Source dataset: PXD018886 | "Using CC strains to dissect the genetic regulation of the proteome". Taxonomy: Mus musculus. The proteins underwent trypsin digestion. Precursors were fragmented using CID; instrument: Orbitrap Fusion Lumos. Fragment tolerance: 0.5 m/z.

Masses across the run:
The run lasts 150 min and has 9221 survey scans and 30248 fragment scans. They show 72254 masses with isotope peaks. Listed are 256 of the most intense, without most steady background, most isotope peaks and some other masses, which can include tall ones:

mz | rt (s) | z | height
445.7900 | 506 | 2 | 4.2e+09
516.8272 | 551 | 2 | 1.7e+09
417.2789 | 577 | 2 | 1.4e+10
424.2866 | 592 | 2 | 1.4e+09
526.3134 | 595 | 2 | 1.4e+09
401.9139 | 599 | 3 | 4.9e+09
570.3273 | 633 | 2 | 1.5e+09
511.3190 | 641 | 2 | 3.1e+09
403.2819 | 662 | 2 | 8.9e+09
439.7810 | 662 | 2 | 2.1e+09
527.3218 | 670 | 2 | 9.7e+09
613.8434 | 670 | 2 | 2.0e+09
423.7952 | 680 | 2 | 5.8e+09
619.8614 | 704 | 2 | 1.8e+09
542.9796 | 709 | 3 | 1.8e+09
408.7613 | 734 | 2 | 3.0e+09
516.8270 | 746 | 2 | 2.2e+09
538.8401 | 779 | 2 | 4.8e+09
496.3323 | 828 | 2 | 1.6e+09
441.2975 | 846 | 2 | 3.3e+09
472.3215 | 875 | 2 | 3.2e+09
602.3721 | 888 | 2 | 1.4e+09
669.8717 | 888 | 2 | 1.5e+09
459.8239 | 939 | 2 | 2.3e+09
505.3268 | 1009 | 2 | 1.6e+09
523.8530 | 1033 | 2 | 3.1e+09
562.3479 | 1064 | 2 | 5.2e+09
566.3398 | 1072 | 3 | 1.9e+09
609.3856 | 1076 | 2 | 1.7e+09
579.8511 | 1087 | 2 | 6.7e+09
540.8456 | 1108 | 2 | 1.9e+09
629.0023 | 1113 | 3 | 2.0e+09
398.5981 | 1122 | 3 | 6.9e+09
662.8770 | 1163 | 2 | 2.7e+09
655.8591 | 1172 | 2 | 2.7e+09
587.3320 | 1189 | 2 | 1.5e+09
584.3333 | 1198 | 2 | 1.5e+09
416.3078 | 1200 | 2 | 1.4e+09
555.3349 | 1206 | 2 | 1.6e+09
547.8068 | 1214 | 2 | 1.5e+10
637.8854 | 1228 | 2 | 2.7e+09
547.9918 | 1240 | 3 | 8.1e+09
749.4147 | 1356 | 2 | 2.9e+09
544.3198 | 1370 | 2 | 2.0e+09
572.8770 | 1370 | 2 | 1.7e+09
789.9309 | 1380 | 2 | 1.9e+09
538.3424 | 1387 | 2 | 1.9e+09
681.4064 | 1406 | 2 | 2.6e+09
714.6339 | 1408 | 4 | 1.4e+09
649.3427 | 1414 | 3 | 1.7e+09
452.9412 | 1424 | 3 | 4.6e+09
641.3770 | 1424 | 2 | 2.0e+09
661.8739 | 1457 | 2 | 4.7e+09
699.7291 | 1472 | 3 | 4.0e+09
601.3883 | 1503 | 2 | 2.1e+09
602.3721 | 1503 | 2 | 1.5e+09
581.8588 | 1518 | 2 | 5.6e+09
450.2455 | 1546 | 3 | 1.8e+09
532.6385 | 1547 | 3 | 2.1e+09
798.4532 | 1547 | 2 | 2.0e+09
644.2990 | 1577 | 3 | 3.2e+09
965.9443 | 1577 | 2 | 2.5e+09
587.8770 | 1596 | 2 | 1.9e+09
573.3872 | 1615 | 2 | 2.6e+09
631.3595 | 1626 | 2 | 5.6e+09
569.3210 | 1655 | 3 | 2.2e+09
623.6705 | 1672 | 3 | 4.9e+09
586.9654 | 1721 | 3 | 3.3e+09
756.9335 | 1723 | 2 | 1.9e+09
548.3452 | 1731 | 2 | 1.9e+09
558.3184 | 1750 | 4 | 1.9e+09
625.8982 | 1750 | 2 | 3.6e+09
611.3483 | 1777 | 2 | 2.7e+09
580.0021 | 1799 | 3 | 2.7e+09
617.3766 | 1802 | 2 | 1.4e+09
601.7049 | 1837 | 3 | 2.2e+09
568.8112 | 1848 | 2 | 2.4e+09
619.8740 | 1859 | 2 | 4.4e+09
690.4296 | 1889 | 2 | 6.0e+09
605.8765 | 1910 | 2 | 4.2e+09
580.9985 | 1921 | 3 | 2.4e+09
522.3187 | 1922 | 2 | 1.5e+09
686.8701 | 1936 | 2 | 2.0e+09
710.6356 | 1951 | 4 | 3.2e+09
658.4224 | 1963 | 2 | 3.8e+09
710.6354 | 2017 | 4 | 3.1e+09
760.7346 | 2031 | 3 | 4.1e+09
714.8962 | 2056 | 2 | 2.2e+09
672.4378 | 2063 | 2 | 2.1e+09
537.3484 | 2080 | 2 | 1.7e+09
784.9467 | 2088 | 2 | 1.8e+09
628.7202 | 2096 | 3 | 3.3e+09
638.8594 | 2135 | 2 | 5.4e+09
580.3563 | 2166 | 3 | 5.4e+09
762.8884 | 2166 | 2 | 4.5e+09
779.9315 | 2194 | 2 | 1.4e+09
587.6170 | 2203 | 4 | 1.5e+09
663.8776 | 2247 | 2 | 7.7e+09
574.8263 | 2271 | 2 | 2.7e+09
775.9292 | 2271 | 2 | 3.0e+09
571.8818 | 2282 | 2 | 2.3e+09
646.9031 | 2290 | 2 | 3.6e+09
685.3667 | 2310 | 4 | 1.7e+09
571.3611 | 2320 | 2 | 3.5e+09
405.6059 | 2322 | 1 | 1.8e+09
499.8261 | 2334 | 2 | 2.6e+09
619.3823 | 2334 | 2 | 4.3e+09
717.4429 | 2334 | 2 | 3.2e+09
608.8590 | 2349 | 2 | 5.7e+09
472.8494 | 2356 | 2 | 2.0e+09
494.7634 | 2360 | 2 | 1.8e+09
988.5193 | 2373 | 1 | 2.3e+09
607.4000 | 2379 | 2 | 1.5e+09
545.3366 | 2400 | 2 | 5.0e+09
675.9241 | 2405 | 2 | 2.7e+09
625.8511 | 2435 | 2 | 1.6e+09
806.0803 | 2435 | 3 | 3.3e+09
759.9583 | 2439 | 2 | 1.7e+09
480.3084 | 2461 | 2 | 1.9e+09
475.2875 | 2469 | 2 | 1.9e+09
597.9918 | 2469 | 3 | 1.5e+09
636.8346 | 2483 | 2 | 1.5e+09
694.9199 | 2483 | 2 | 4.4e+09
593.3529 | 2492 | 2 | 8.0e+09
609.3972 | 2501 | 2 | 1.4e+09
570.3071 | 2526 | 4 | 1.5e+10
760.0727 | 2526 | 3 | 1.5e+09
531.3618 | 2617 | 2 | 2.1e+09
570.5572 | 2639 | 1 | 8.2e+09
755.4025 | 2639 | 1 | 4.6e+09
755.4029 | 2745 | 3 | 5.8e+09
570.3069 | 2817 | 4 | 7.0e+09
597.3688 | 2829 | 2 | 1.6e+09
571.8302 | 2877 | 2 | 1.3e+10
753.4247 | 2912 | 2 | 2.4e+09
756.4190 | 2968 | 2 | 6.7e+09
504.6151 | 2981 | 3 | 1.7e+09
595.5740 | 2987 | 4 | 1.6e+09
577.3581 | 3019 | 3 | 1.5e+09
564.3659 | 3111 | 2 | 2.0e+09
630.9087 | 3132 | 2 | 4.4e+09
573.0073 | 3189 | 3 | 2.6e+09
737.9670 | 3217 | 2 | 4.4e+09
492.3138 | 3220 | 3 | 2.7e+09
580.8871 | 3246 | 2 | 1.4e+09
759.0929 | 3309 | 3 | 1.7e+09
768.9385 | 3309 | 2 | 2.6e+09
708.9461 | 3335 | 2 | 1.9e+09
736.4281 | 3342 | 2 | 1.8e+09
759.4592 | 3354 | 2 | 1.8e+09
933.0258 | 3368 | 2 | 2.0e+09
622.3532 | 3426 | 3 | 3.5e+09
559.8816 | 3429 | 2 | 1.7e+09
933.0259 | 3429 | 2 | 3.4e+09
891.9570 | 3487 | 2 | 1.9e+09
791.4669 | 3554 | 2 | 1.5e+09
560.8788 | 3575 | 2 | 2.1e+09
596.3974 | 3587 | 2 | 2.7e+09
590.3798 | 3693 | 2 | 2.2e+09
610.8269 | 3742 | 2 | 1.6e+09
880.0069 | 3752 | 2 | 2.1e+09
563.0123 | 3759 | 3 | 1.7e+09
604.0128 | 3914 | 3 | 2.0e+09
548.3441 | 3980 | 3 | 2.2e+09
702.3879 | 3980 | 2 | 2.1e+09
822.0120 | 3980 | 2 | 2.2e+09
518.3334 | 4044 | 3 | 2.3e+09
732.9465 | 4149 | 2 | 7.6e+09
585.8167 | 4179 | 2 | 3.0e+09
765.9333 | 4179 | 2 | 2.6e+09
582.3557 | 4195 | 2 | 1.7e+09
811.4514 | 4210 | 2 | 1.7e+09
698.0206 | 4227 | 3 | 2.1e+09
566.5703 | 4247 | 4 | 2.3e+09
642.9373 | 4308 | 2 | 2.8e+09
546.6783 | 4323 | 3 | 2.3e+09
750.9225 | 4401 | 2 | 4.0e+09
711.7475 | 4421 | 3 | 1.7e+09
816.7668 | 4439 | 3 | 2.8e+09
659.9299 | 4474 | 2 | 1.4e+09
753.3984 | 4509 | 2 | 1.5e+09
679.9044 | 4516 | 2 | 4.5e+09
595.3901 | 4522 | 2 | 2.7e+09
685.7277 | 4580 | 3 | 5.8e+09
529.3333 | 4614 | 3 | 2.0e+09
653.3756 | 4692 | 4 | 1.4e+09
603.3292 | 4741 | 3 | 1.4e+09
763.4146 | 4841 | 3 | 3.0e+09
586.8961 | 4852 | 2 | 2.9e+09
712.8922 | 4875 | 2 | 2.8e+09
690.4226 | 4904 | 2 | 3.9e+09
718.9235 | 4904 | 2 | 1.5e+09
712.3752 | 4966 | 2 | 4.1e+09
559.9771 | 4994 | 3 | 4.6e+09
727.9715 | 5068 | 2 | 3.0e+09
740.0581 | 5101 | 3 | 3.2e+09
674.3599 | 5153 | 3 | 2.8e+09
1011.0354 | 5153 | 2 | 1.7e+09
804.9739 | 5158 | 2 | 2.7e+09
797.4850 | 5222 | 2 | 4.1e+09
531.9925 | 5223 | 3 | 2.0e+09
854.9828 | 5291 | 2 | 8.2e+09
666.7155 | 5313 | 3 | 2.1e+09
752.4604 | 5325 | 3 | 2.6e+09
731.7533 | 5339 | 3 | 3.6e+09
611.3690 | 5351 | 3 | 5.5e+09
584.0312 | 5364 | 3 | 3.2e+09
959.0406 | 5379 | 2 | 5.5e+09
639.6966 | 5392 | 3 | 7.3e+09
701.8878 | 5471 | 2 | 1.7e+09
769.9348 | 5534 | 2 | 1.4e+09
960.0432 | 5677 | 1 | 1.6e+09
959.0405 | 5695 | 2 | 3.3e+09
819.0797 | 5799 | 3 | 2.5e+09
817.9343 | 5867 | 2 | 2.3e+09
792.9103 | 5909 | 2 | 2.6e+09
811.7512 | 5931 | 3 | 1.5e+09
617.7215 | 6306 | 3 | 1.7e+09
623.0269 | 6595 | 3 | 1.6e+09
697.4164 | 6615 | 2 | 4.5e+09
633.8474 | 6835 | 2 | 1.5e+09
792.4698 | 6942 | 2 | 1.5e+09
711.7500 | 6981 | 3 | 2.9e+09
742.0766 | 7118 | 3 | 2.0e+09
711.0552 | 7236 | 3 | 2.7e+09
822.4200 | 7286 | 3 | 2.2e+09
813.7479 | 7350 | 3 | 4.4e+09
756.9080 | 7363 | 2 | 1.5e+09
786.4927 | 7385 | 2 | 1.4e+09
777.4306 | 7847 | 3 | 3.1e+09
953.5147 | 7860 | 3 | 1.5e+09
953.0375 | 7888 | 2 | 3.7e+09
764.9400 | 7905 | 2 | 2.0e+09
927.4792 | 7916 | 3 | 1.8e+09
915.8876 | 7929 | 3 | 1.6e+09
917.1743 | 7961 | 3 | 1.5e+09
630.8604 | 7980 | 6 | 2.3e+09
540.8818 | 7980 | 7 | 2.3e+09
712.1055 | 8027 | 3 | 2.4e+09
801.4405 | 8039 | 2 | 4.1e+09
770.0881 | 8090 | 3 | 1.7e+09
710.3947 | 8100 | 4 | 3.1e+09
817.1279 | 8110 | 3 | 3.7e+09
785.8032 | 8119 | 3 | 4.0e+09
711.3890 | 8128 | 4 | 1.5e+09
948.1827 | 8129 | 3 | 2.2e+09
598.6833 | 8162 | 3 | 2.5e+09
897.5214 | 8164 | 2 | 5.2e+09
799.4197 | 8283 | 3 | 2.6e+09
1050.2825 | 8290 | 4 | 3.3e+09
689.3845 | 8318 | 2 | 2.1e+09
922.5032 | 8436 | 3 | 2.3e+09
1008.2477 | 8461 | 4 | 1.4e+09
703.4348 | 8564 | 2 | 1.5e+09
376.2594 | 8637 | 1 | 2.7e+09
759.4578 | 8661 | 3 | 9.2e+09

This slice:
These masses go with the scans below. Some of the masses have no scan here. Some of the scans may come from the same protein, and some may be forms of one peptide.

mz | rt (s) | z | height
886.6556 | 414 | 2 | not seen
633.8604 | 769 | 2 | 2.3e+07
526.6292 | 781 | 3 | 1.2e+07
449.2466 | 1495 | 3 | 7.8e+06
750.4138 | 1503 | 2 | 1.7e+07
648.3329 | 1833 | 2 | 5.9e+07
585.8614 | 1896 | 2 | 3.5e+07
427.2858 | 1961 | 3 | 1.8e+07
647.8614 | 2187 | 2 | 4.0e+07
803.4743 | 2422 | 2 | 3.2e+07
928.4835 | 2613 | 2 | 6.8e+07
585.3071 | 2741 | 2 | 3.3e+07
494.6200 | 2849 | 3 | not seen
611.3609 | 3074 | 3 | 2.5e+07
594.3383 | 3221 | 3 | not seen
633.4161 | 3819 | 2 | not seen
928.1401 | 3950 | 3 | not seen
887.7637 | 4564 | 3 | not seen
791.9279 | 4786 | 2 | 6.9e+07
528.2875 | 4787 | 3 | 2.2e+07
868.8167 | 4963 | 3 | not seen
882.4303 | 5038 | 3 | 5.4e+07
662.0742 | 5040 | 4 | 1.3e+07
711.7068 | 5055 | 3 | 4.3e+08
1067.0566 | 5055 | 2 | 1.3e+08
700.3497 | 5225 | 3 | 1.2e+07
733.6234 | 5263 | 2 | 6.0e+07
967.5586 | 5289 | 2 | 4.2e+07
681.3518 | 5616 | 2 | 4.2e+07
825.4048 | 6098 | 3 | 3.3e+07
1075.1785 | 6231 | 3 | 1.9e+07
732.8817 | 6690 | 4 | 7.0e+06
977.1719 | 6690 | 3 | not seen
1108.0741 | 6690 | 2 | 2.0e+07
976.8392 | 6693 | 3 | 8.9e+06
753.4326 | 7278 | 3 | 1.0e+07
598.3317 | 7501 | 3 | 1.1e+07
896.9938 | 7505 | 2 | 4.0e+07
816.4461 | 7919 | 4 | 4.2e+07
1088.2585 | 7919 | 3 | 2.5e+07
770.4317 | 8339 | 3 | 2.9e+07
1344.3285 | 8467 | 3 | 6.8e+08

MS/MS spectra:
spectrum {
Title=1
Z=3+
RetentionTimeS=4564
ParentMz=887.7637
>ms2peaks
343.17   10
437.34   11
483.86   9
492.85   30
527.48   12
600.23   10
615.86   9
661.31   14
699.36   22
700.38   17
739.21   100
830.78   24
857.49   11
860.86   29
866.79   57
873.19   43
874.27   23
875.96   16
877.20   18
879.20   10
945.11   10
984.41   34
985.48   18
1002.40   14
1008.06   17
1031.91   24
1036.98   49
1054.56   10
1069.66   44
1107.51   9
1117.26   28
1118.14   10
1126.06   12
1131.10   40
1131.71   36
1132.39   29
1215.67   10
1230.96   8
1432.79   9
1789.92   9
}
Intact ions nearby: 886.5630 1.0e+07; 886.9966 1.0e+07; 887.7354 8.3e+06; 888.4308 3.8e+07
Call: (tmt)-IGSIVGEVC(cam)ATDLDEPDTM(ox)HTR
Conf.: 99%
What each peak is:
ion	m/z
y7	873.19
y20++	1131.10
b8	984.41
b8++	492.85
y9	1117.26
y18++	1031.91
y7 M+1	874.27
b5	699.36
b8 M+1	985.48
y8	1002.40
y5	661.31
a7	857.49
y7++	437.34
b4	600.23
y9 M+1	1118.14
b10	1215.67
b1	343.17
y10++	615.86

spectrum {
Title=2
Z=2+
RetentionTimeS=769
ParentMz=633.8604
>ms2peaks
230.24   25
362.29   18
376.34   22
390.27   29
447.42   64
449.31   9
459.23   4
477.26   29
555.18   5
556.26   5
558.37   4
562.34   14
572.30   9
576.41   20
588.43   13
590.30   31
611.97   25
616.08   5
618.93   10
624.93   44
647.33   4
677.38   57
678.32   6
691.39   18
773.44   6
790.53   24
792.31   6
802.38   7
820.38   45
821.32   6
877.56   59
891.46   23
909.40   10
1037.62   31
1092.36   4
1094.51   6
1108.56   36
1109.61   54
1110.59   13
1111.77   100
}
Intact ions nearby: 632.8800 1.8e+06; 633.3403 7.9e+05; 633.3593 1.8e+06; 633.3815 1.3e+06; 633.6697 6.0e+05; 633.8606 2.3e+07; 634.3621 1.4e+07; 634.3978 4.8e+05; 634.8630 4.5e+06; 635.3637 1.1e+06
Call: (tmt)-C(cam)SITEAK(tmt)
Conf.: 99%
What each peak is:
ion	m/z
y2	447.42
y6	877.56
y4	677.38
b5	820.38
p-H2O++	624.93
b3	590.30
b1	390.27
b2	477.26
y5	790.53
b6	891.46
y1	376.34
y3	576.41
a1	362.29
b4	691.39
a3	562.34
b3-H2O	572.30
a2	449.31
b5-H2O	802.38
y5-NH3	773.44
y4 M+1	678.32
b5 M+1	821.32
b2-H2O	459.23
y3-H2O	558.37

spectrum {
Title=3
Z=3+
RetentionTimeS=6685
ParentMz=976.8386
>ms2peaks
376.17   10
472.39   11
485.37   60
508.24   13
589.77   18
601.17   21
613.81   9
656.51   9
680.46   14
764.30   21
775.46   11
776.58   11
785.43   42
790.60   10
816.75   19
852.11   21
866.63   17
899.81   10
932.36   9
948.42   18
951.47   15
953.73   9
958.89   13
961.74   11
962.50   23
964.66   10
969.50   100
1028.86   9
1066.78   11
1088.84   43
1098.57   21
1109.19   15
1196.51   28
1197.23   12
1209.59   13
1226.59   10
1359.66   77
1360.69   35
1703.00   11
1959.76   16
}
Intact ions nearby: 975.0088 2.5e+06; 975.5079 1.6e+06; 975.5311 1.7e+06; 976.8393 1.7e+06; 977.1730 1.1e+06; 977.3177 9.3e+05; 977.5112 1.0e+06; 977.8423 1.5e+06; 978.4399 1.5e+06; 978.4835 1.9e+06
Call: (tmt)-VFPGC(cam)AATYYPFVQEPPAAEQK(tmt)
Conf.: 90%
What each peak is:
ion	m/z
y7	969.50
b10	1359.66
y7++	485.37
y12++	785.43
b10 M+1	1360.69
b9	1196.51
b13++	852.11
y8	1098.57
y14++	948.42
b15	1959.76
y7-H2O	951.47
b10++	680.46
y9-NH3	1209.59
y12-H2O++	776.58
y5	775.46
y1	376.17
y9	1226.59
b7	932.36
b16++	1028.86
y9++	613.81

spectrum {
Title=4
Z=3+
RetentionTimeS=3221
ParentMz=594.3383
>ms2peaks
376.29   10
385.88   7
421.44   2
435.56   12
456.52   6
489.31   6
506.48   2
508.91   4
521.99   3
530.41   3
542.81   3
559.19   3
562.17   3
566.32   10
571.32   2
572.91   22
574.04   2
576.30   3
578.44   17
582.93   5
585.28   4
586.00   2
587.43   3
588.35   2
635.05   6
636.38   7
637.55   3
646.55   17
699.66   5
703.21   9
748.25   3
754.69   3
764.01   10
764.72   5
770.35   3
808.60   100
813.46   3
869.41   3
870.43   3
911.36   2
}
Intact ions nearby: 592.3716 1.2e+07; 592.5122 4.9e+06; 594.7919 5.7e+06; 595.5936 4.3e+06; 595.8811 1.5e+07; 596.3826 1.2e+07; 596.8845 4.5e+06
Call: (tmt)-HFQQVFQM(ox)LK(tmt) via the M+1 peak
Conf.: 99%
What each peak is:
ion	m/z
b7++	572.91
b8++	646.55
b5++	435.56
y1	376.29
b9++	703.21
y3	636.38
y2	489.31
b6++	508.91
b5	869.41
b4	770.35
y3 M+1	637.55

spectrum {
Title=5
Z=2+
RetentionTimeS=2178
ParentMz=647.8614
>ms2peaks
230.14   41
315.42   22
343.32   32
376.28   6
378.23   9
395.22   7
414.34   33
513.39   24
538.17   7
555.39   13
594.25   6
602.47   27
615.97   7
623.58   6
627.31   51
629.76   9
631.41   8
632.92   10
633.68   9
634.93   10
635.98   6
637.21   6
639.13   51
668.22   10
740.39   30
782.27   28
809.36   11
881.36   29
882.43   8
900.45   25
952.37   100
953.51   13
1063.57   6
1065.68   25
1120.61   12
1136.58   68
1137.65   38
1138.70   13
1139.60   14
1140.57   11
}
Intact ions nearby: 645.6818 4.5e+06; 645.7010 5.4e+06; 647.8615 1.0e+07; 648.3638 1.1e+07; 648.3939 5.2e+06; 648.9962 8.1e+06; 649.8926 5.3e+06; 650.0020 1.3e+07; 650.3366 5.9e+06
Call: (tmt)-IAVNIC(cam)YGR
Conf.: 99%
What each peak is:
ion	m/z
y8	952.37
b4	627.31
p-H2O++	639.13
b2	414.34
b1	343.32
b5	740.39
y7	881.36
y6	782.27
b6	900.45
b3	513.39
y8 M+1	953.51
b8	1120.61
y5	668.22
y4-NH3	538.17
y3	395.22
b7	1063.57

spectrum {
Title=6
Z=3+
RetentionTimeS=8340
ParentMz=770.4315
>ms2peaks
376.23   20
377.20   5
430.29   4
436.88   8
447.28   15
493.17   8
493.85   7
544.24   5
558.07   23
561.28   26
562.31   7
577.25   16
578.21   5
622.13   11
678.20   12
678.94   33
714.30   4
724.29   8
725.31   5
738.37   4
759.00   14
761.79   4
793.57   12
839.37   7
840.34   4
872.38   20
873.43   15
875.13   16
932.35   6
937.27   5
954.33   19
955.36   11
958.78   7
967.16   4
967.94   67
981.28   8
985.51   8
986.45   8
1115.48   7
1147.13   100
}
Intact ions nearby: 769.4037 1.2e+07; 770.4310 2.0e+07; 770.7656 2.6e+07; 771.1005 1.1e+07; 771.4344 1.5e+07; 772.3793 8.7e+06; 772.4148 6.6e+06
Call: (tmt)-SLFPVVLEQLDDYNAK(tmt)
Conf.: 99%
What each peak is:
ion	m/z
b15++	967.94
y3	561.28
b8++	558.07
y1	376.23
b6	872.38
y6	954.33
b3	577.25
b13++	875.13
y2	447.28
b10++	678.20
b12++	793.57
y6 M+1	955.36
b9++	622.13
b7	985.51
y4	724.29
y5	839.37
y3 M+1	562.31
b3 M+1	578.21
y3-NH3	544.24
y6-NH3	937.27
y1 M+1	377.20
y4 M+1	725.31
y5 M+1	840.34

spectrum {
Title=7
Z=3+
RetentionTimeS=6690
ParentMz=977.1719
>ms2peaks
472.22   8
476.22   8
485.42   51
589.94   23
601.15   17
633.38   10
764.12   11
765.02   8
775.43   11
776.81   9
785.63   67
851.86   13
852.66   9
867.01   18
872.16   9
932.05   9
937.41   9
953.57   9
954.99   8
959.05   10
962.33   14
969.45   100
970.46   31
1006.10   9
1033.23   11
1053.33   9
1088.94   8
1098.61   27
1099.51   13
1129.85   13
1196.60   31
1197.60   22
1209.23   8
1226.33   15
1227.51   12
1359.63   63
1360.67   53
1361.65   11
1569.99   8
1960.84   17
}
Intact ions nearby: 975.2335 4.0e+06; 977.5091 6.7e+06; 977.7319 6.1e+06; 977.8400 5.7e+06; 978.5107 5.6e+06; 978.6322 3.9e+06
Call: (tmt)-VFPGC(cam)AATYYPFVQEPPAAEQK(tmt) via the M+1 peak
Conf.: 99%
What each peak is:
ion	m/z
y7	969.45
y12++	785.63
b10	1359.63
b10 M+1	1360.67
y7++	485.42
y7 M+1	970.46
b9	1196.60
y8	1098.61
b9 M+1	1197.60
y13++	867.01
y8 M+1	1099.51
b13++	851.86
y5	775.43
y3	633.38
y12	1569.99
b2	476.22

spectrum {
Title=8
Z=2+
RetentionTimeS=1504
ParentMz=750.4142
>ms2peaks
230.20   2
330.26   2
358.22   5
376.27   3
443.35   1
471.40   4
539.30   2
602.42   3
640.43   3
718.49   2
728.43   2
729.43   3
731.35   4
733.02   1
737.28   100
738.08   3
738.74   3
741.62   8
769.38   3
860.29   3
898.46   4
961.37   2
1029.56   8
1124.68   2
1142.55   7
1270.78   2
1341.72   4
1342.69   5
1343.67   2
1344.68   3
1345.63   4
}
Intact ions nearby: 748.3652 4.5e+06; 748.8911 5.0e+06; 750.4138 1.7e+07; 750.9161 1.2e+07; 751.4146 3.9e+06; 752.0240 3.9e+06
Call: (tmt)-QIMEETYK(tmt)
Conf.: 99%
What each peak is:
ion	m/z
p-H2O++	741.62
y6	1029.56
y7	1142.55
b2	471.40
y5	898.46
b4	731.35
b5	860.29
b3	602.42
y4	769.38
y3	640.43
y1	376.27
a1	330.26
y2	539.30
b6	961.37
a2	443.35

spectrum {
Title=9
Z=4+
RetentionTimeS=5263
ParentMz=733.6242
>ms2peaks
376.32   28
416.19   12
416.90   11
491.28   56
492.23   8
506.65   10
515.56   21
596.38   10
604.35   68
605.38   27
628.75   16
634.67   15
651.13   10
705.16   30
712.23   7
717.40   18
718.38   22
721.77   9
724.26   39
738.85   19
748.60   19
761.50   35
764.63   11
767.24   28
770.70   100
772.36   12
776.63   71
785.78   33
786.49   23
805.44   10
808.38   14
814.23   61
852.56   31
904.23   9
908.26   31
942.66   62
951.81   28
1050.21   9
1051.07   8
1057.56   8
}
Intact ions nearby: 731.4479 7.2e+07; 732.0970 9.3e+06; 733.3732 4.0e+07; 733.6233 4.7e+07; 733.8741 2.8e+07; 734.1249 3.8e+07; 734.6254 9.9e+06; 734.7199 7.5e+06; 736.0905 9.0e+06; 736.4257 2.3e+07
Call: (tmt)-C(cam)LC(cam)AAFADHTGHPFSPNTLLDK(tmt) via the M+1 peak
Conf.: 90%
What each peak is:
ion	m/z
b19+++	776.63
y3	604.35
b15-H2O++	942.66
b20+++	814.23
y2	491.28
b12++	785.78
b14++	908.26
b21+++	852.56
b17+++	705.16
y1	376.32
b15++	951.81
y3 M+1	605.38
y7++	515.56
b18+++	738.85
y4 or b11++	717.40
b5	805.44
y2 M+1	492.23

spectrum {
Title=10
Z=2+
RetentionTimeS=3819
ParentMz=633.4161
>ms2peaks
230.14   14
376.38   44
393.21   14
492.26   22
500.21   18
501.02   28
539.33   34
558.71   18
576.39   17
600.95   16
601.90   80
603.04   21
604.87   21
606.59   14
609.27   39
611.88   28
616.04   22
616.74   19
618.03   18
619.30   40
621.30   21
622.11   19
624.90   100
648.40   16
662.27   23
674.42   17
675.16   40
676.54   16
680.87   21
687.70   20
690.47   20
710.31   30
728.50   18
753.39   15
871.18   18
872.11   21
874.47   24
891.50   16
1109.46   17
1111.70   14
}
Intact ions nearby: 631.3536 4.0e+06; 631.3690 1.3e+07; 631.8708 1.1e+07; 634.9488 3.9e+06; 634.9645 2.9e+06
Call: unknown

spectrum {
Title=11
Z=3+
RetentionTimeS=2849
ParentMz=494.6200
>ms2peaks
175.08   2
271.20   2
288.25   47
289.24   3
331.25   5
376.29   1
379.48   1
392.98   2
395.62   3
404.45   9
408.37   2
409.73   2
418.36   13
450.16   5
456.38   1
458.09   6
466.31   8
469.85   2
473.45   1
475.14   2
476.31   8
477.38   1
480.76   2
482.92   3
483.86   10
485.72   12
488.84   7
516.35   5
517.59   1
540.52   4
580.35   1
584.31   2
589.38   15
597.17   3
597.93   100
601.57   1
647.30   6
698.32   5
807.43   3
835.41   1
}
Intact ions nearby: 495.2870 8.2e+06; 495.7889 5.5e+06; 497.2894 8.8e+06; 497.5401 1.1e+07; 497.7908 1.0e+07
Call: (tmt)-ILQNHMLDLR
Conf.: 99%
What each peak is:
ion	m/z
b8++	597.93
y2	288.25
b5++	418.36
b6++	483.86
p-H2O+++	488.84
y5	647.30
y4	516.35
b4	698.32
b7++	540.52
y6++	392.98
b3	584.31
b5	835.41

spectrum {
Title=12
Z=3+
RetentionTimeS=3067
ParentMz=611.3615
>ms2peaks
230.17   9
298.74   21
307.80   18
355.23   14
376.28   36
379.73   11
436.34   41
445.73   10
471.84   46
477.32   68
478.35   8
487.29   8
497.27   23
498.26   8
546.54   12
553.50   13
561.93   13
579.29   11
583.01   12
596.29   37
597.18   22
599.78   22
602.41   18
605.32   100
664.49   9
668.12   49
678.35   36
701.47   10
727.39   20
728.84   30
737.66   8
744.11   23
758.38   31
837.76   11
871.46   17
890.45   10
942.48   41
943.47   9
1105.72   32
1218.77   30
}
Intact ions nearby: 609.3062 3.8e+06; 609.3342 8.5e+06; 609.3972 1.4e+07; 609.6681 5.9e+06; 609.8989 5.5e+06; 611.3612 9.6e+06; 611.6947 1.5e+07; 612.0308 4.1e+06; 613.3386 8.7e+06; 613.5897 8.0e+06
Call: (tmt)-ETLQGLAYLHTK(tmt)
Conf.: 99%
What each peak is:
ion	m/z
p-H2O+++	605.32
y2	477.32
b7++	471.84
b6++	436.34
b7	942.48
y1	376.28
b10++	678.35
b8	1105.72
b5	758.38
b9	1218.77
b11++	728.84
y4	727.39
y3++	307.80
b6	871.46
b8++	553.50
b5++	379.73
b4	701.47
y5++	445.73
y5	890.45
b7 M+1	943.47
y2 M+1	478.35
y11++	737.66

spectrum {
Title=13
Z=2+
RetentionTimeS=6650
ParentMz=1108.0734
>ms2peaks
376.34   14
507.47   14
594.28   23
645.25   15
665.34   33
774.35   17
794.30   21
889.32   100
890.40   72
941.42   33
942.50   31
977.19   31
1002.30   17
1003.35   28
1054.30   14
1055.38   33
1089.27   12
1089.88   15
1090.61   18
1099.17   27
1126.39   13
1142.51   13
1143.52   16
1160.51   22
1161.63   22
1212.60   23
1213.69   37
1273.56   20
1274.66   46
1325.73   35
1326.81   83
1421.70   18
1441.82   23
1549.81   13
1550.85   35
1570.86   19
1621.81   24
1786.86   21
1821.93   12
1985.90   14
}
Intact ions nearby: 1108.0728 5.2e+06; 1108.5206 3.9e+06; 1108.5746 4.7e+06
Call: (tmt)-AQSEEDLSALFEASMK(tmt) via the M+1 peak
Conf.: 99%
What each peak is:
ion	m/z
b6	889.32
b6 M+1	890.40
y10	1325.73
y4	665.34
y6	941.42
y3	594.28
y9	1212.60
b9	1160.51
y5	794.30
b10	1273.56
b5	774.35
b7	1002.30
b9-NH3	1143.52
b4	645.25
y1	376.34
b12	1549.81
b9-H2O	1142.51

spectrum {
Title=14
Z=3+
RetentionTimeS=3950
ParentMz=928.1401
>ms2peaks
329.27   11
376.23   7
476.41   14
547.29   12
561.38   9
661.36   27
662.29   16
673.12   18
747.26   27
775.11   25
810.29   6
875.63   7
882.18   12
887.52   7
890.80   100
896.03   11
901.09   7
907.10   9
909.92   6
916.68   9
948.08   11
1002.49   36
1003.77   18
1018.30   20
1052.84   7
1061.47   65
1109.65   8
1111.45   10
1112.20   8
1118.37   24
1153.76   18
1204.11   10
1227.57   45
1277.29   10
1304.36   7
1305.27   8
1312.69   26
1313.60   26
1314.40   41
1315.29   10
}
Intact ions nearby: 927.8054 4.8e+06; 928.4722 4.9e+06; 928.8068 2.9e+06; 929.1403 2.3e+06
Call: (tmt)-SDEVTQ(deam)EISDETRVFRLLGSDR
Conf.: 20%
Competing matches: (tmt)-SDEVTQEISDETRVFRLLGSDR via the M+1 peak - 10%; something else - 70%
Deamidation and a 13C precursor both add about 1 Da.
What each peak is, taking the likeliest candidate:
ion	m/z
b7-NH3 or y17-H2O++	1002.49
y5	547.29
y19++	1111.45
b19++	1204.11
b3	561.38
b17-H2O++	1109.65

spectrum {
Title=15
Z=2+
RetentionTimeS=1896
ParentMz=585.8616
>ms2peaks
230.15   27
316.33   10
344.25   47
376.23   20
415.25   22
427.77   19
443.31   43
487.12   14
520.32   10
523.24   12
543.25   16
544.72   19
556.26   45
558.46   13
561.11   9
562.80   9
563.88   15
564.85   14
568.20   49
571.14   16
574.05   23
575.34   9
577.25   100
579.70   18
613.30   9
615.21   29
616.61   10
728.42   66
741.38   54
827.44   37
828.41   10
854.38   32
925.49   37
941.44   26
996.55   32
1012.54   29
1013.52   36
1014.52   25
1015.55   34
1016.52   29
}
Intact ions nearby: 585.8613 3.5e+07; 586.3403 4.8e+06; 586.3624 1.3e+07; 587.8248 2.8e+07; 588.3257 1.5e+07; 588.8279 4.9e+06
Call: (tmt)-NVLGQLAAR
Conf.: 99%
What each peak is:
ion	m/z
p-H2O++	577.25
y7	728.42
b5	741.38
b1	344.25
b3	556.26
b2	443.31
b7	925.49
y8	827.44
b8	996.55
b6	854.38
y6	615.21
a2	415.25
y8 M+1	828.41
b4	613.30

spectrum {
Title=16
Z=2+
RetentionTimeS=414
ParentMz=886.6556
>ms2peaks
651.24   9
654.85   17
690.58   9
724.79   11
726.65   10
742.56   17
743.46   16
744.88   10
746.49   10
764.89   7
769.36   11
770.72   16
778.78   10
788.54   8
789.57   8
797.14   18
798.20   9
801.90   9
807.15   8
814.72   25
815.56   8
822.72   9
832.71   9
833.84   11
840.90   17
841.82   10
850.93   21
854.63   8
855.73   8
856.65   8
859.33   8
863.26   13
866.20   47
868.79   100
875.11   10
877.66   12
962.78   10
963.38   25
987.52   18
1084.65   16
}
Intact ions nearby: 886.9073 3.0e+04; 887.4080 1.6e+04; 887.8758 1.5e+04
Call: no reliable match

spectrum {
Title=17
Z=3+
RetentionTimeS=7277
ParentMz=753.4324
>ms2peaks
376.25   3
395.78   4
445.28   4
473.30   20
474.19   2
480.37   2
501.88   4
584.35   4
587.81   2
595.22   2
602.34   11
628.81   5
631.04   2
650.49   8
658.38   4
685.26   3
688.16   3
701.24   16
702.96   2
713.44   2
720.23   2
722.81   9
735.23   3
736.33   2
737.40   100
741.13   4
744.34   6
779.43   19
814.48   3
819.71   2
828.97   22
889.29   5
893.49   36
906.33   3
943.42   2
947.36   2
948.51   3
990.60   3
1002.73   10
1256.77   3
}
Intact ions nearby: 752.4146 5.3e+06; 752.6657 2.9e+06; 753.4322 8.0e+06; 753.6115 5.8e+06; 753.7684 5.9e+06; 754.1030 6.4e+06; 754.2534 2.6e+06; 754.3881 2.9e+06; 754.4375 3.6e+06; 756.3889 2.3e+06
Call: (tmt)-YFHLVLPTDELVEPK(tmt)
Conf.: 99%
What each peak is:
ion	m/z
b13++	893.49
b12++	828.97
y2	473.30
b11++	779.43
y4	701.24
y3	602.34
b6	1002.73
b10++	722.81
y9++	628.81
b5	889.29
b9++	658.38
b5++	445.28
b6++	501.88
b4++	395.78
y3-H2O	584.35
y1	376.25
y10++	685.26
y9	1256.77
y5	814.48
y11++	735.23
y2 M+1	474.19

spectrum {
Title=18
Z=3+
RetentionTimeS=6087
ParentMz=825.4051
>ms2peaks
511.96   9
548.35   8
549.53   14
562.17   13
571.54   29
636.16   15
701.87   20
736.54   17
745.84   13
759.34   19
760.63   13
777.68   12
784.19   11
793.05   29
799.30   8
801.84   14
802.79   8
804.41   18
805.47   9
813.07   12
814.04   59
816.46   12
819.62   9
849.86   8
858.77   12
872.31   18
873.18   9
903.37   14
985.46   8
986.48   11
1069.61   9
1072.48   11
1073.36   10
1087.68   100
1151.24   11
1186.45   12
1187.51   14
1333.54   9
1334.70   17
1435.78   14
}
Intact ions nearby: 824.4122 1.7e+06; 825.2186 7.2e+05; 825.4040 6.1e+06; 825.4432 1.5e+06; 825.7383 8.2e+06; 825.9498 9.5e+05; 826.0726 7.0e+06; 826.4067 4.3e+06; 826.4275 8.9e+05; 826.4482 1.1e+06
Call: (tmt)-IEENTSHTFNSLLC(cam)NFYR
Conf.: 90%
What each peak is:
ion	m/z
b12-H2O++	793.05
b10++	701.87
y5	759.34
y6	872.31
b12++	801.84
b6	903.37
b11++	745.84
y9	1186.45
b13++	858.77
b5	816.46
b15-H2O++	986.48
y8	1072.48
y10	1333.54
y6 M+1	873.18
p-H2O+++	819.62
b5-NH3	799.30
y7	985.46

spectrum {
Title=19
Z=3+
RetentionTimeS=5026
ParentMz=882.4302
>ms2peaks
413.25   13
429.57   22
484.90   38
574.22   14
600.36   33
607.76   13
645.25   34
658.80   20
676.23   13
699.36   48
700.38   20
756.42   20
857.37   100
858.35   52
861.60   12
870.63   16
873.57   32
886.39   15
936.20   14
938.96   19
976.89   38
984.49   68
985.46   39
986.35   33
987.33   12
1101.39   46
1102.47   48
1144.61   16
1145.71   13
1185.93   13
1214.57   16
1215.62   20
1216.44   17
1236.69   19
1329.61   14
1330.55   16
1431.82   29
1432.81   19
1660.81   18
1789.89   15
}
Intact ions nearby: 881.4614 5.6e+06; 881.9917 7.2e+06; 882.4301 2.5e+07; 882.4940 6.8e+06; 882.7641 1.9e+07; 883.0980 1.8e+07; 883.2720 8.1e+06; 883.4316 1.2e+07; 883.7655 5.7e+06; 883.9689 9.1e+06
Compared with scan 1, the neutral mass is about 16.00 Da lighter. Recurring here: that scan's b4, b5, b8 and b10. Moved by the same mass, divided by the ion's charge: that scan's y5 to 645.25, y7 to 857.37, y8 to 986.35, y9 to 1101.39, y10++ to 607.76.
Call: (tmt)-IGSIVGEVC(cam)ATDLDEPDTMHTR
Conf.: 99%
What each peak is:
ion	m/z
y7	857.37
b8	984.49
y7 M+1	858.35
b5	699.36
y9	1101.39
b8 M+1	985.46
y5	645.25
y8	986.35
b4	600.36
b12	1431.82
b11++	658.80
b5 M+1	700.38
b6	756.42
b10	1215.62
b12 M+1	1432.81
b10 M+1	1216.44
b9	1144.61
y10	1214.57
b15-H2O++ or b15-NH3++	886.39
y11	1329.61
y10++	607.76
b9 M+1	1145.71
b20++	1185.93
y3	413.25
y8 M+1	987.33

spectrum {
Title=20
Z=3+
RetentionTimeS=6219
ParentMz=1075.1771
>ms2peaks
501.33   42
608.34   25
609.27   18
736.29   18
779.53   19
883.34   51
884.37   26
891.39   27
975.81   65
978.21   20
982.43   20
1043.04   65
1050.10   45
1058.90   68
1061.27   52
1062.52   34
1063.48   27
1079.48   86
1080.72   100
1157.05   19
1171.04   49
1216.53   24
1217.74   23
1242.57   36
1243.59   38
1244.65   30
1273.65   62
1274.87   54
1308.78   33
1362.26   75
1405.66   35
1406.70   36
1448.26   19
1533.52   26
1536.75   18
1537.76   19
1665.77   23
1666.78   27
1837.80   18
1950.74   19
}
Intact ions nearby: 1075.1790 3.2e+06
Call: (tmt)-VGDFNESTYYMEGN(deam)LGHPVFQTQFGR
Conf.: 40%
Competing matches: (tmt)-VGDFNESTYYMEGNLGHPVFQTQFGR via the M+1 peak - 30%; (tmt)-VGDFN(deam)ESTYYMEGNLGHPVFQTQFGR - 15%; something else - 15%
What each peak is, taking the likeliest candidate:
ion	m/z
b8 or y9	1079.48
y23++	1362.26
b15++	975.81
y11	1273.65
y7	883.34
b19++	1171.04
b3 or y13+++	501.33
b10 M+1	1406.70
b9	1242.57
b10	1405.66
b8-NH3 or y9-NH3	1062.52
b21++	1308.78
b12 M+1	1666.78
b6	891.39
y7 M+1	884.37
y5	608.34
y10	1216.53
b12	1665.77
y8	982.43
b11 M+1	1537.76
y25++	1448.26
b15	1950.74
y6	736.29
b14	1837.80
b11	1536.75

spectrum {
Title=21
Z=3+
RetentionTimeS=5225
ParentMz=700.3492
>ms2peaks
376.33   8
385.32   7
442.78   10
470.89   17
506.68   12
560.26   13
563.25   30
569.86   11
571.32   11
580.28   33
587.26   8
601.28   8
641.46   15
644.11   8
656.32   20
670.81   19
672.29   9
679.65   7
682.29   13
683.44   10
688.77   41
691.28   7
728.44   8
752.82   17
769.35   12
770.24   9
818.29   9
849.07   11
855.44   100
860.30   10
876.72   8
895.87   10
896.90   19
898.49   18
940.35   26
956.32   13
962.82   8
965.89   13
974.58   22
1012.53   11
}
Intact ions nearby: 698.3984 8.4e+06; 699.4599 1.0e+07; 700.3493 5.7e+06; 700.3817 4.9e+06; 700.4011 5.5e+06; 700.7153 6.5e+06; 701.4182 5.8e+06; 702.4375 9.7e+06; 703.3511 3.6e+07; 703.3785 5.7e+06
Call: (tmt)-DPYSFTPMLEEGTLNR
Conf.: 60%
Competing matches: something else - 40%
What each peak is:
ion	m/z
y10++	580.28
b6	940.35
b14-H2O++	896.90
b9++	641.46
y5	560.26
y7	818.29
y6-NH3	672.29
b15++	962.82
b3-H2O	587.26
y3-NH3	385.32

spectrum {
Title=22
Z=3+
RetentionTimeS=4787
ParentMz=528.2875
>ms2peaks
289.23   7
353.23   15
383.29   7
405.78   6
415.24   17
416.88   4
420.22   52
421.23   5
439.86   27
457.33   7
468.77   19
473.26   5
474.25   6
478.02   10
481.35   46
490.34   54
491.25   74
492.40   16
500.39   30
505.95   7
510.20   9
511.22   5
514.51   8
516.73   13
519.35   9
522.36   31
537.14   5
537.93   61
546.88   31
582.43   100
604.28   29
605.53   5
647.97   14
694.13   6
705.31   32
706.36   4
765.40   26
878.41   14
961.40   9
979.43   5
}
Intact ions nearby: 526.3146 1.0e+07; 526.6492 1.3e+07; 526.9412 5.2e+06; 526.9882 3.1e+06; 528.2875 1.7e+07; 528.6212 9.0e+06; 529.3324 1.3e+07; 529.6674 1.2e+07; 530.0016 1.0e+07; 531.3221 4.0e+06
Call: (tmt)-FTTDAITLAMNR
Conf.: 99%
What each peak is:
ion	m/z
b9++	582.43
y4	491.25
b8-H2O++	537.93
b7++	490.34
y3	420.22
b7-H2O++	481.35
y6	705.31
b8++	546.88
p-H2O+++	522.36
y5	604.28
b6++	439.86
b5	765.40
y4 M+1	492.40
y6++	353.23
b10++	647.97
b6	878.41
b7-H2O	961.40
y2	289.23
y4-NH3	474.25
y4-H2O	473.26
b7	979.43
y3 M+1	421.23
y6 M+1	706.36

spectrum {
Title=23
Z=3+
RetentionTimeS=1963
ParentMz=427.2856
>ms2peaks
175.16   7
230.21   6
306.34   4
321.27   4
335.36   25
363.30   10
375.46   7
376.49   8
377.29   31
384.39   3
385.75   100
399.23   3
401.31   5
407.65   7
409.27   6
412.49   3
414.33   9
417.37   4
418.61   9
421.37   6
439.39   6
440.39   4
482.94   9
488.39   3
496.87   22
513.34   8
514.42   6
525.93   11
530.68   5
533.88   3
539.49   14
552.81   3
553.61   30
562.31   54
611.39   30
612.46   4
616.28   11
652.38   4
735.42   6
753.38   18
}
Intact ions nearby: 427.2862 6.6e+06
Call: (tmt)-PSVRPLLLR
Conf.: 99%
What each peak is:
ion	m/z
y5	611.39
b8++	553.61
b4++	335.36
b7++	496.87
b2	414.33
b3	513.34
y1	175.16
y3	401.31
y5 M+1	612.46
y5++	306.34

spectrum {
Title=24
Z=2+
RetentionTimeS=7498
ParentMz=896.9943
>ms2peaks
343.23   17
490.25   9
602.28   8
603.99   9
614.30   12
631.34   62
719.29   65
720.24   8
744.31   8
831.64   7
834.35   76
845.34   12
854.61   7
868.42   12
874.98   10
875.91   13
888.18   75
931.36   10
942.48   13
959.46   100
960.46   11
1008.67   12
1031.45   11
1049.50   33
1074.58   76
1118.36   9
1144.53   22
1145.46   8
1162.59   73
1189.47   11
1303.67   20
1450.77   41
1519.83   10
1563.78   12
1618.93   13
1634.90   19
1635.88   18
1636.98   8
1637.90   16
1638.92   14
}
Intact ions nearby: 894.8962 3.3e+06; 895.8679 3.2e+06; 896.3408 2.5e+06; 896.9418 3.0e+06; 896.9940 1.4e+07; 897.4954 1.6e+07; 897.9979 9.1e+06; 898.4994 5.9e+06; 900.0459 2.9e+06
Call: (tmt)-LFNDDNTIPFIVR
Conf.: 99%
What each peak is:
ion	m/z
y8	959.46
b5	834.35
y9	1074.58
p-H2O++	888.18
b8	1162.59
b4	719.29
y5	631.34
y12	1450.77
b7	1049.50
b8-H2O	1144.53
y11	1303.67
b1	343.23
b12	1618.93
y8-NH3	942.48
y7	845.34
y5-NH3	614.30
y10	1189.47
b7-H2O	1031.45
y8 M+1	960.46
b11	1519.83
b6-NH3	931.36
b2	490.25
y6	744.31
b4 M+1	720.24
b8-H2O M+1	1145.46

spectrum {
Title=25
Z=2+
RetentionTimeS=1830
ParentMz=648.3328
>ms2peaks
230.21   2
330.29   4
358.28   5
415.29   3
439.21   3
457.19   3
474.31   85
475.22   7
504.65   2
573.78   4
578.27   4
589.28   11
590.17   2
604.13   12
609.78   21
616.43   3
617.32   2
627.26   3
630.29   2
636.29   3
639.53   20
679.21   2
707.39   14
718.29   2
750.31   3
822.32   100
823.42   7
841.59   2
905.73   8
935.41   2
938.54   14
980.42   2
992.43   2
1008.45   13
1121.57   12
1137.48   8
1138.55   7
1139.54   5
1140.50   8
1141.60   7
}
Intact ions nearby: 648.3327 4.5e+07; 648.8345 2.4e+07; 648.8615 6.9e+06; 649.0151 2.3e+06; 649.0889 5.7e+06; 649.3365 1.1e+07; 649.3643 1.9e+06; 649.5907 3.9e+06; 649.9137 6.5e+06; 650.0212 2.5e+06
Call: (tmt)-QGYEDWLR
Conf.: 99%
What each peak is:
ion	m/z
b5	822.32
y3	474.31
p-H2O++	639.53
b4	707.39
y7	938.54
b6	1008.45
b7	1121.57
y4	589.28
b5 M+1	823.42
y3 M+1	475.22
b1	358.28
b3	578.27
a1	330.29
y3-NH3	457.19
b2	415.29
y5	718.29
y4 M+1	590.17

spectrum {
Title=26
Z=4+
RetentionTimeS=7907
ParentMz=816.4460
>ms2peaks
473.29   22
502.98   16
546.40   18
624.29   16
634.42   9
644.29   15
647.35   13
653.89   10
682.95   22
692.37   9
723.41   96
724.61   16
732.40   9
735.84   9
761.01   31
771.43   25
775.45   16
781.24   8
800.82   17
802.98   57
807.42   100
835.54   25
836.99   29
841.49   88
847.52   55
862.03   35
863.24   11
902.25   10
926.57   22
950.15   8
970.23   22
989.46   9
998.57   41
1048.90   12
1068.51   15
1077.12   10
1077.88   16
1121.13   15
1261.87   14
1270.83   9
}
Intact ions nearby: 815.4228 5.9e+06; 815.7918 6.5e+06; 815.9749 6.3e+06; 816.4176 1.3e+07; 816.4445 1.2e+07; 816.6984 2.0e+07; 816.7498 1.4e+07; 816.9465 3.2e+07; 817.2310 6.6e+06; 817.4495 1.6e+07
Call: (tmt)-PLIAVPTTSGTGSETTGVAIFDYEHLK(tmt)
Conf.: 99%
What each peak is:
ion	m/z
b5	723.41
y22+++	847.52
y16++	998.57
y13++	862.03
y11++	761.01
y14++	926.57
y9++	682.95
y15++	970.23
b5 M+1	724.61
y18++	1077.88
b4	624.29
y19++	1121.13
y22-H2O++	1261.87
y15+++ or y8++	647.35
y17++	1048.90
y10++	732.40
y22++	1270.83
b18++	950.15

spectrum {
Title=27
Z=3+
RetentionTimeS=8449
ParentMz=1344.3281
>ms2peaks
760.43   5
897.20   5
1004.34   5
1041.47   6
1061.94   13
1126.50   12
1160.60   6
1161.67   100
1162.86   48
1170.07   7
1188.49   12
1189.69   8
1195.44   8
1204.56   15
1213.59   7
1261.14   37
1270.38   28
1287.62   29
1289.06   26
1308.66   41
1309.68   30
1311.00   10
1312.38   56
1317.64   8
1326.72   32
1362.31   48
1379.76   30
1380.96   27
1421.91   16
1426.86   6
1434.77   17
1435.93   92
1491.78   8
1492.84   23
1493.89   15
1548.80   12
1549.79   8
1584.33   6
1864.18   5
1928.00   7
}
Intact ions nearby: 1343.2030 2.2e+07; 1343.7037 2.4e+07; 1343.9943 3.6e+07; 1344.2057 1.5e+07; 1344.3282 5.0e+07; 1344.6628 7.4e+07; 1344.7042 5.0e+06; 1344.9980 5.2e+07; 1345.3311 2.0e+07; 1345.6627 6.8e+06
Call: no peptide assigned

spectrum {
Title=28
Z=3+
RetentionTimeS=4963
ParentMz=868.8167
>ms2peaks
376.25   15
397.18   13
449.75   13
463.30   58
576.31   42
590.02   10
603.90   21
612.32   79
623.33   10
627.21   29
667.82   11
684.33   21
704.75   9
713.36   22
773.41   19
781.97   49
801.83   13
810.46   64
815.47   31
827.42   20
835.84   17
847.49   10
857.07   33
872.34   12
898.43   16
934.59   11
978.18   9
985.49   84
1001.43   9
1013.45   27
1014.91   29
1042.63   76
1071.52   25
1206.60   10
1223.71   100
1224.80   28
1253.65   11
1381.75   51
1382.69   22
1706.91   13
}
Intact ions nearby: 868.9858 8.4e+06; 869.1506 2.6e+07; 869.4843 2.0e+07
Call: (tmt)-GLGGIGMGLGPGGQPIDANHLSK(tmt)
Conf.: 99%
What each peak is:
ion	m/z
y9	1223.71
b9	985.49
y9++	612.32
b10	1042.63
y14++	810.46
y2	463.30
b14	1381.75
y13++	781.97
y3	576.31
b7	815.47
b20++	1014.91
b13++ or b5	627.21
y9 M+1	1224.80
y7	1013.45
b21++	1071.52
b14 M+1	1382.69
y4	713.36
b6	684.33
y5	827.42
y6	898.43
y1	376.25
b17	1706.91
y14-NH3++ or y14-H2O++	801.83
y6++	449.75
b8	872.34
b13	1253.65
b12-H2O++	590.02
y9-NH3	1206.60
y11++	704.75

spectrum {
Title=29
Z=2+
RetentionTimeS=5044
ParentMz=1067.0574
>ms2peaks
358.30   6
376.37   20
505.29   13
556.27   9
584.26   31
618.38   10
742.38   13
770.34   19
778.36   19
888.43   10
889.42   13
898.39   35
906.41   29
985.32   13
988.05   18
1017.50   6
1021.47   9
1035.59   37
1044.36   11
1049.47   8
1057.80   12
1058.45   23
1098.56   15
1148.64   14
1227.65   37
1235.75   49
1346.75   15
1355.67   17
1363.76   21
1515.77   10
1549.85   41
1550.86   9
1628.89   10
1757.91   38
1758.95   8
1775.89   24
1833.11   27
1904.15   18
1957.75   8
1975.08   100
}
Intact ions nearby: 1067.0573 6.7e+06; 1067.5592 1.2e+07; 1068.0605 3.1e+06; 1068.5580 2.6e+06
Call: (tmt)-AGPEWQSLEQC(cam)LEK(tmt)
Conf.: 99%
What each peak is:
ion	m/z
y8	1235.75
y10	1549.85
b13	1757.91
b9	1227.65
y6	1035.59
b6	898.39
b4	584.26
y5	906.41
y13	1833.11
y12	1775.89
y9	1363.76
y1	376.37
b5	770.34
y4	778.36
b10	1355.67
b8	1098.56
y9-NH3	1346.75
y7	1148.64
y2	505.29
y5-NH3	889.42
a5	742.38
b7	985.32
b11	1515.77
b12	1628.89
y3	618.38
y12++ or y5-H2O	888.43
a4	556.27
y10 M+1	1550.86
b13 M+1	1758.95
y6-H2O	1017.50

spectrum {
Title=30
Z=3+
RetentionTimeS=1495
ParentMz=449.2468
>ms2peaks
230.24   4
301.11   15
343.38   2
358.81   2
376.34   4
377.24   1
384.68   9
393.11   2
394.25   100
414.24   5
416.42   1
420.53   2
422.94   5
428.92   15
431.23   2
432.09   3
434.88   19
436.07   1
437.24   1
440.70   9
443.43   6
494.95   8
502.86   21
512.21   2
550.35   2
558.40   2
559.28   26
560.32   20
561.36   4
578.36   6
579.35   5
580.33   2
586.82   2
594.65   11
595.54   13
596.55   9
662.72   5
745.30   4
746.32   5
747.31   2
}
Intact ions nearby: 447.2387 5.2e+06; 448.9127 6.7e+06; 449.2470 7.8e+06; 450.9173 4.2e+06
Call: none found

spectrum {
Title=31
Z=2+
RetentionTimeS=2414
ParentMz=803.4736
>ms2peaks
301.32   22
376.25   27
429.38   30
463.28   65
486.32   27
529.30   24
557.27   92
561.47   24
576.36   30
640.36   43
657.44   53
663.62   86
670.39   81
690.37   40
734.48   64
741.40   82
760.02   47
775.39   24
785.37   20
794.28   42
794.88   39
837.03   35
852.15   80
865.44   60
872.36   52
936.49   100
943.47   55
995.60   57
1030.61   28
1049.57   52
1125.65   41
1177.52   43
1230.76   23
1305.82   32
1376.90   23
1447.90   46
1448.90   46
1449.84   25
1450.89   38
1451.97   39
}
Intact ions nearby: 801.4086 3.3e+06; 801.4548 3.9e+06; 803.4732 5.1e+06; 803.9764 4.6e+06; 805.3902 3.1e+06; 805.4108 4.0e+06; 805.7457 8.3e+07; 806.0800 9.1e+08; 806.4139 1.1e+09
Call: (tmt)-AQGAIAMASISK(tmt)
Conf.: 99%
What each peak is:
ion	m/z
y7	936.49
b4	557.27
b6	741.40
b5	670.39
y2	463.28
y5	734.48
y6	865.44
b8	943.47
y8	1049.57
b7	872.36
y10	1177.52
p-H2O++	794.28
y11	1305.82
y3	576.36
b2	429.38
b9	1030.61
b3	486.32
y1	376.25
a4	529.30
b11	1230.76
b1	301.32

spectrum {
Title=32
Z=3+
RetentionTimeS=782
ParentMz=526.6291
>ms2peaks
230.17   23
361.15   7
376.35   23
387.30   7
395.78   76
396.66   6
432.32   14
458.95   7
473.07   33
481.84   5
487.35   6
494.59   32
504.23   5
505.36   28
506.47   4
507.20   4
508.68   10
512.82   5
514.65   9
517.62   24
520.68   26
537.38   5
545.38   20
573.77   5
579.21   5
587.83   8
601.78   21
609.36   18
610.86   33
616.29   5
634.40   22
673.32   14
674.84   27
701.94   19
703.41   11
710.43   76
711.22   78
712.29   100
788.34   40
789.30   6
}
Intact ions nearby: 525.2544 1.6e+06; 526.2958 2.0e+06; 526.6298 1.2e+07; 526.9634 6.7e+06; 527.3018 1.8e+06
Call: (tmt)-MALQDREEK(tmt)
Conf.: 99%
What each peak is:
ion	m/z
y4++	395.78
b5	788.34
b6++	473.07
y2	505.36
p-H2O+++	520.68
y6++	517.62
y1	376.35
y3	634.40
b8++	601.78
b3	545.38
y8++	609.36
b4	673.32
b2	432.32
b1	361.15
y2-H2O	487.35
b5 M+1	789.30
b7++	537.38
y3-H2O	616.29
y7++	573.77
y2 M+1	506.47

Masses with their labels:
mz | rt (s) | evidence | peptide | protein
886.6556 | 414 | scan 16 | unknown | -
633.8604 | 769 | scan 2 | (tmt)-C(cam)SITEAK(tmt) | Gckr
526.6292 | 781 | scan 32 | (tmt)-MALQDREEK(tmt) | Atp11c
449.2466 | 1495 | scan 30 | unknown | -
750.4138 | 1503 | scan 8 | (tmt)-QIMEETYK(tmt) | Ints4
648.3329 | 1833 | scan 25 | (tmt)-QGYEDWLR | Atp11c (or a close relative)
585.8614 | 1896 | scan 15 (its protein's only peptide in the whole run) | (tmt)-NVLGQLAAR | Dhx58 (rests on one peptide)
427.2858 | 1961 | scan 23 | (tmt)-PSVRPLLLR | Atp11c
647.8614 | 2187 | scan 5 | (tmt)-IAVNIC(cam)YGR | Upb1
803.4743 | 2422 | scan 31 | (tmt)-AQGAIAMASISK(tmt) | Ecpas
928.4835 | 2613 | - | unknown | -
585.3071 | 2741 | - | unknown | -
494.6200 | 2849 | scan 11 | (tmt)-ILQNHMLDLR | Gckr
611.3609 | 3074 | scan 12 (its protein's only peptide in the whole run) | (tmt)-ETLQGLAYLHTK(tmt) | Map4k5 (rests on one peptide)
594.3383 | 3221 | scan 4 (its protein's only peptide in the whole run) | (tmt)-HFQQVFQM(ox)LK(tmt) via the M+1 peak | Rars2 (rests on one peptide)
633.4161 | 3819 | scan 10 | unknown | -
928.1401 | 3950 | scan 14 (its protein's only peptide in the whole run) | (tmt)-SDEVTQ(deam)EISDETRVFRLLGSDR (only a guess) | Map4k5, if the peptide is right (rests on one peptide)
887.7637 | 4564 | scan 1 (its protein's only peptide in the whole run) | (tmt)-IGSIVGEVC(cam)ATDLDEPDTM(ox)HTR | Dsc2 (rests on one peptide)
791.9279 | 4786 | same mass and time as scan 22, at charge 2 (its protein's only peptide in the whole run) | (tmt)-FTTDAITLAMNR | Psmb9 (rests on one peptide)
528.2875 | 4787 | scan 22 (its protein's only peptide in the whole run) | (tmt)-FTTDAITLAMNR | Psmb9 (rests on one peptide)
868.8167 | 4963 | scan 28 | (tmt)-GLGGIGMGLGPGGQPIDANHLSK(tmt) | Hnrnpm
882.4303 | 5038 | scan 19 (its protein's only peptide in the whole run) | (tmt)-IGSIVGEVC(cam)ATDLDEPDTMHTR | Dsc2 (rests on one peptide)
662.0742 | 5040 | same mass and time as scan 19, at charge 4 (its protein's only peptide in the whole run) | (tmt)-IGSIVGEVC(cam)ATDLDEPDTMHTR | Dsc2 (rests on one peptide)
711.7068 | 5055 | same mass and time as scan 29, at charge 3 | (tmt)-AGPEWQSLEQC(cam)LEK(tmt) | Upb1
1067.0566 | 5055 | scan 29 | (tmt)-AGPEWQSLEQC(cam)LEK(tmt) | Upb1
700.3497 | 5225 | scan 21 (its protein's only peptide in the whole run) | (tmt)-DPYSFTPMLEEGTLNR (uncertain) | Pyroxd2, if the peptide is right (rests on one peptide)
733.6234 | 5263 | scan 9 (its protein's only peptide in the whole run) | (tmt)-C(cam)LC(cam)AAFADHTGHPFSPNTLLDK(tmt) via the M+1 peak | Cyp2d22 (rests on one peptide)
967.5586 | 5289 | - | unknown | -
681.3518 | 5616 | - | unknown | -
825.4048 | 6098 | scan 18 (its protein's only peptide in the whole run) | (tmt)-IEENTSHTFNSLLC(cam)NFYR | Alkbh3 (rests on one peptide)
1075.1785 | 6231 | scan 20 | (tmt)-VGDFNESTYYMEGN(deam)LGHPVFQTQFGR (modification uncertain) | Upb1
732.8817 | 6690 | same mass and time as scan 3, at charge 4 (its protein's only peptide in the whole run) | (tmt)-VFPGC(cam)AATYYPFVQEPPAAEQK(tmt) | Secisbp2 (rests on one peptide)
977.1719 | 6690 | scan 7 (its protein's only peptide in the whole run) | (tmt)-VFPGC(cam)AATYYPFVQEPPAAEQK(tmt) via the M+1 peak | Secisbp2 (rests on one peptide)
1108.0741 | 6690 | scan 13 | (tmt)-AQSEEDLSALFEASMK(tmt) via the M+1 peak | Adhfe1
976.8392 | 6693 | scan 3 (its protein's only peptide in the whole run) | (tmt)-VFPGC(cam)AATYYPFVQEPPAAEQK(tmt) | Secisbp2 (rests on one peptide)
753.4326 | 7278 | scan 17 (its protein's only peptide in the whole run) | (tmt)-YFHLVLPTDELVEPK(tmt) | Plxnd1 (rests on one peptide)
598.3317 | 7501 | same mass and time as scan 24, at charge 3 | (tmt)-LFNDDNTIPFIVR | Srbd1
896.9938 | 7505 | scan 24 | (tmt)-LFNDDNTIPFIVR | Srbd1
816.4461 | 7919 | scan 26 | (tmt)-PLIAVPTTSGTGSETTGVAIFDYEHLK(tmt) | Adhfe1
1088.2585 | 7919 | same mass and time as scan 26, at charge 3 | (tmt)-PLIAVPTTSGTGSETTGVAIFDYEHLK(tmt) | Adhfe1
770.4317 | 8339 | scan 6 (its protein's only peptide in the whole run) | (tmt)-SLFPVVLEQLDDYNAK(tmt) | Lama4 (rests on one peptide)
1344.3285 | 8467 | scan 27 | unknown | -

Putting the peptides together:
- Scans 2 and 11: 2 peptides of Glucokinase regulatory protein (Gckr, Q91X44). These scans cover residues 500-509 and 582-588 of its 623 residues.
- Scans 5, 20 and 29: 3 peptides of Beta-ureidopropionase (Upb1, Q8VC97). These scans cover residues 2-15 and 202-236 of its 393 residues.
- Scans 13 and 26: 2 peptides of Hydroxyacid-oxoacid transhydrogenase, mitochondrial (Adhfe1, Q8R0N6). These scans cover residues 178-204 and 448-463 of its 465 residues.
- Scans 23, 25 and 32: 3 peptides of Phospholipid-transporting ATPase 11C (Atp11c, Q9QZW0). These scans cover residues 106-113, 620-628 and 1112-1120 of its 1129 residues. 1 of the peptides could also come from a close relative.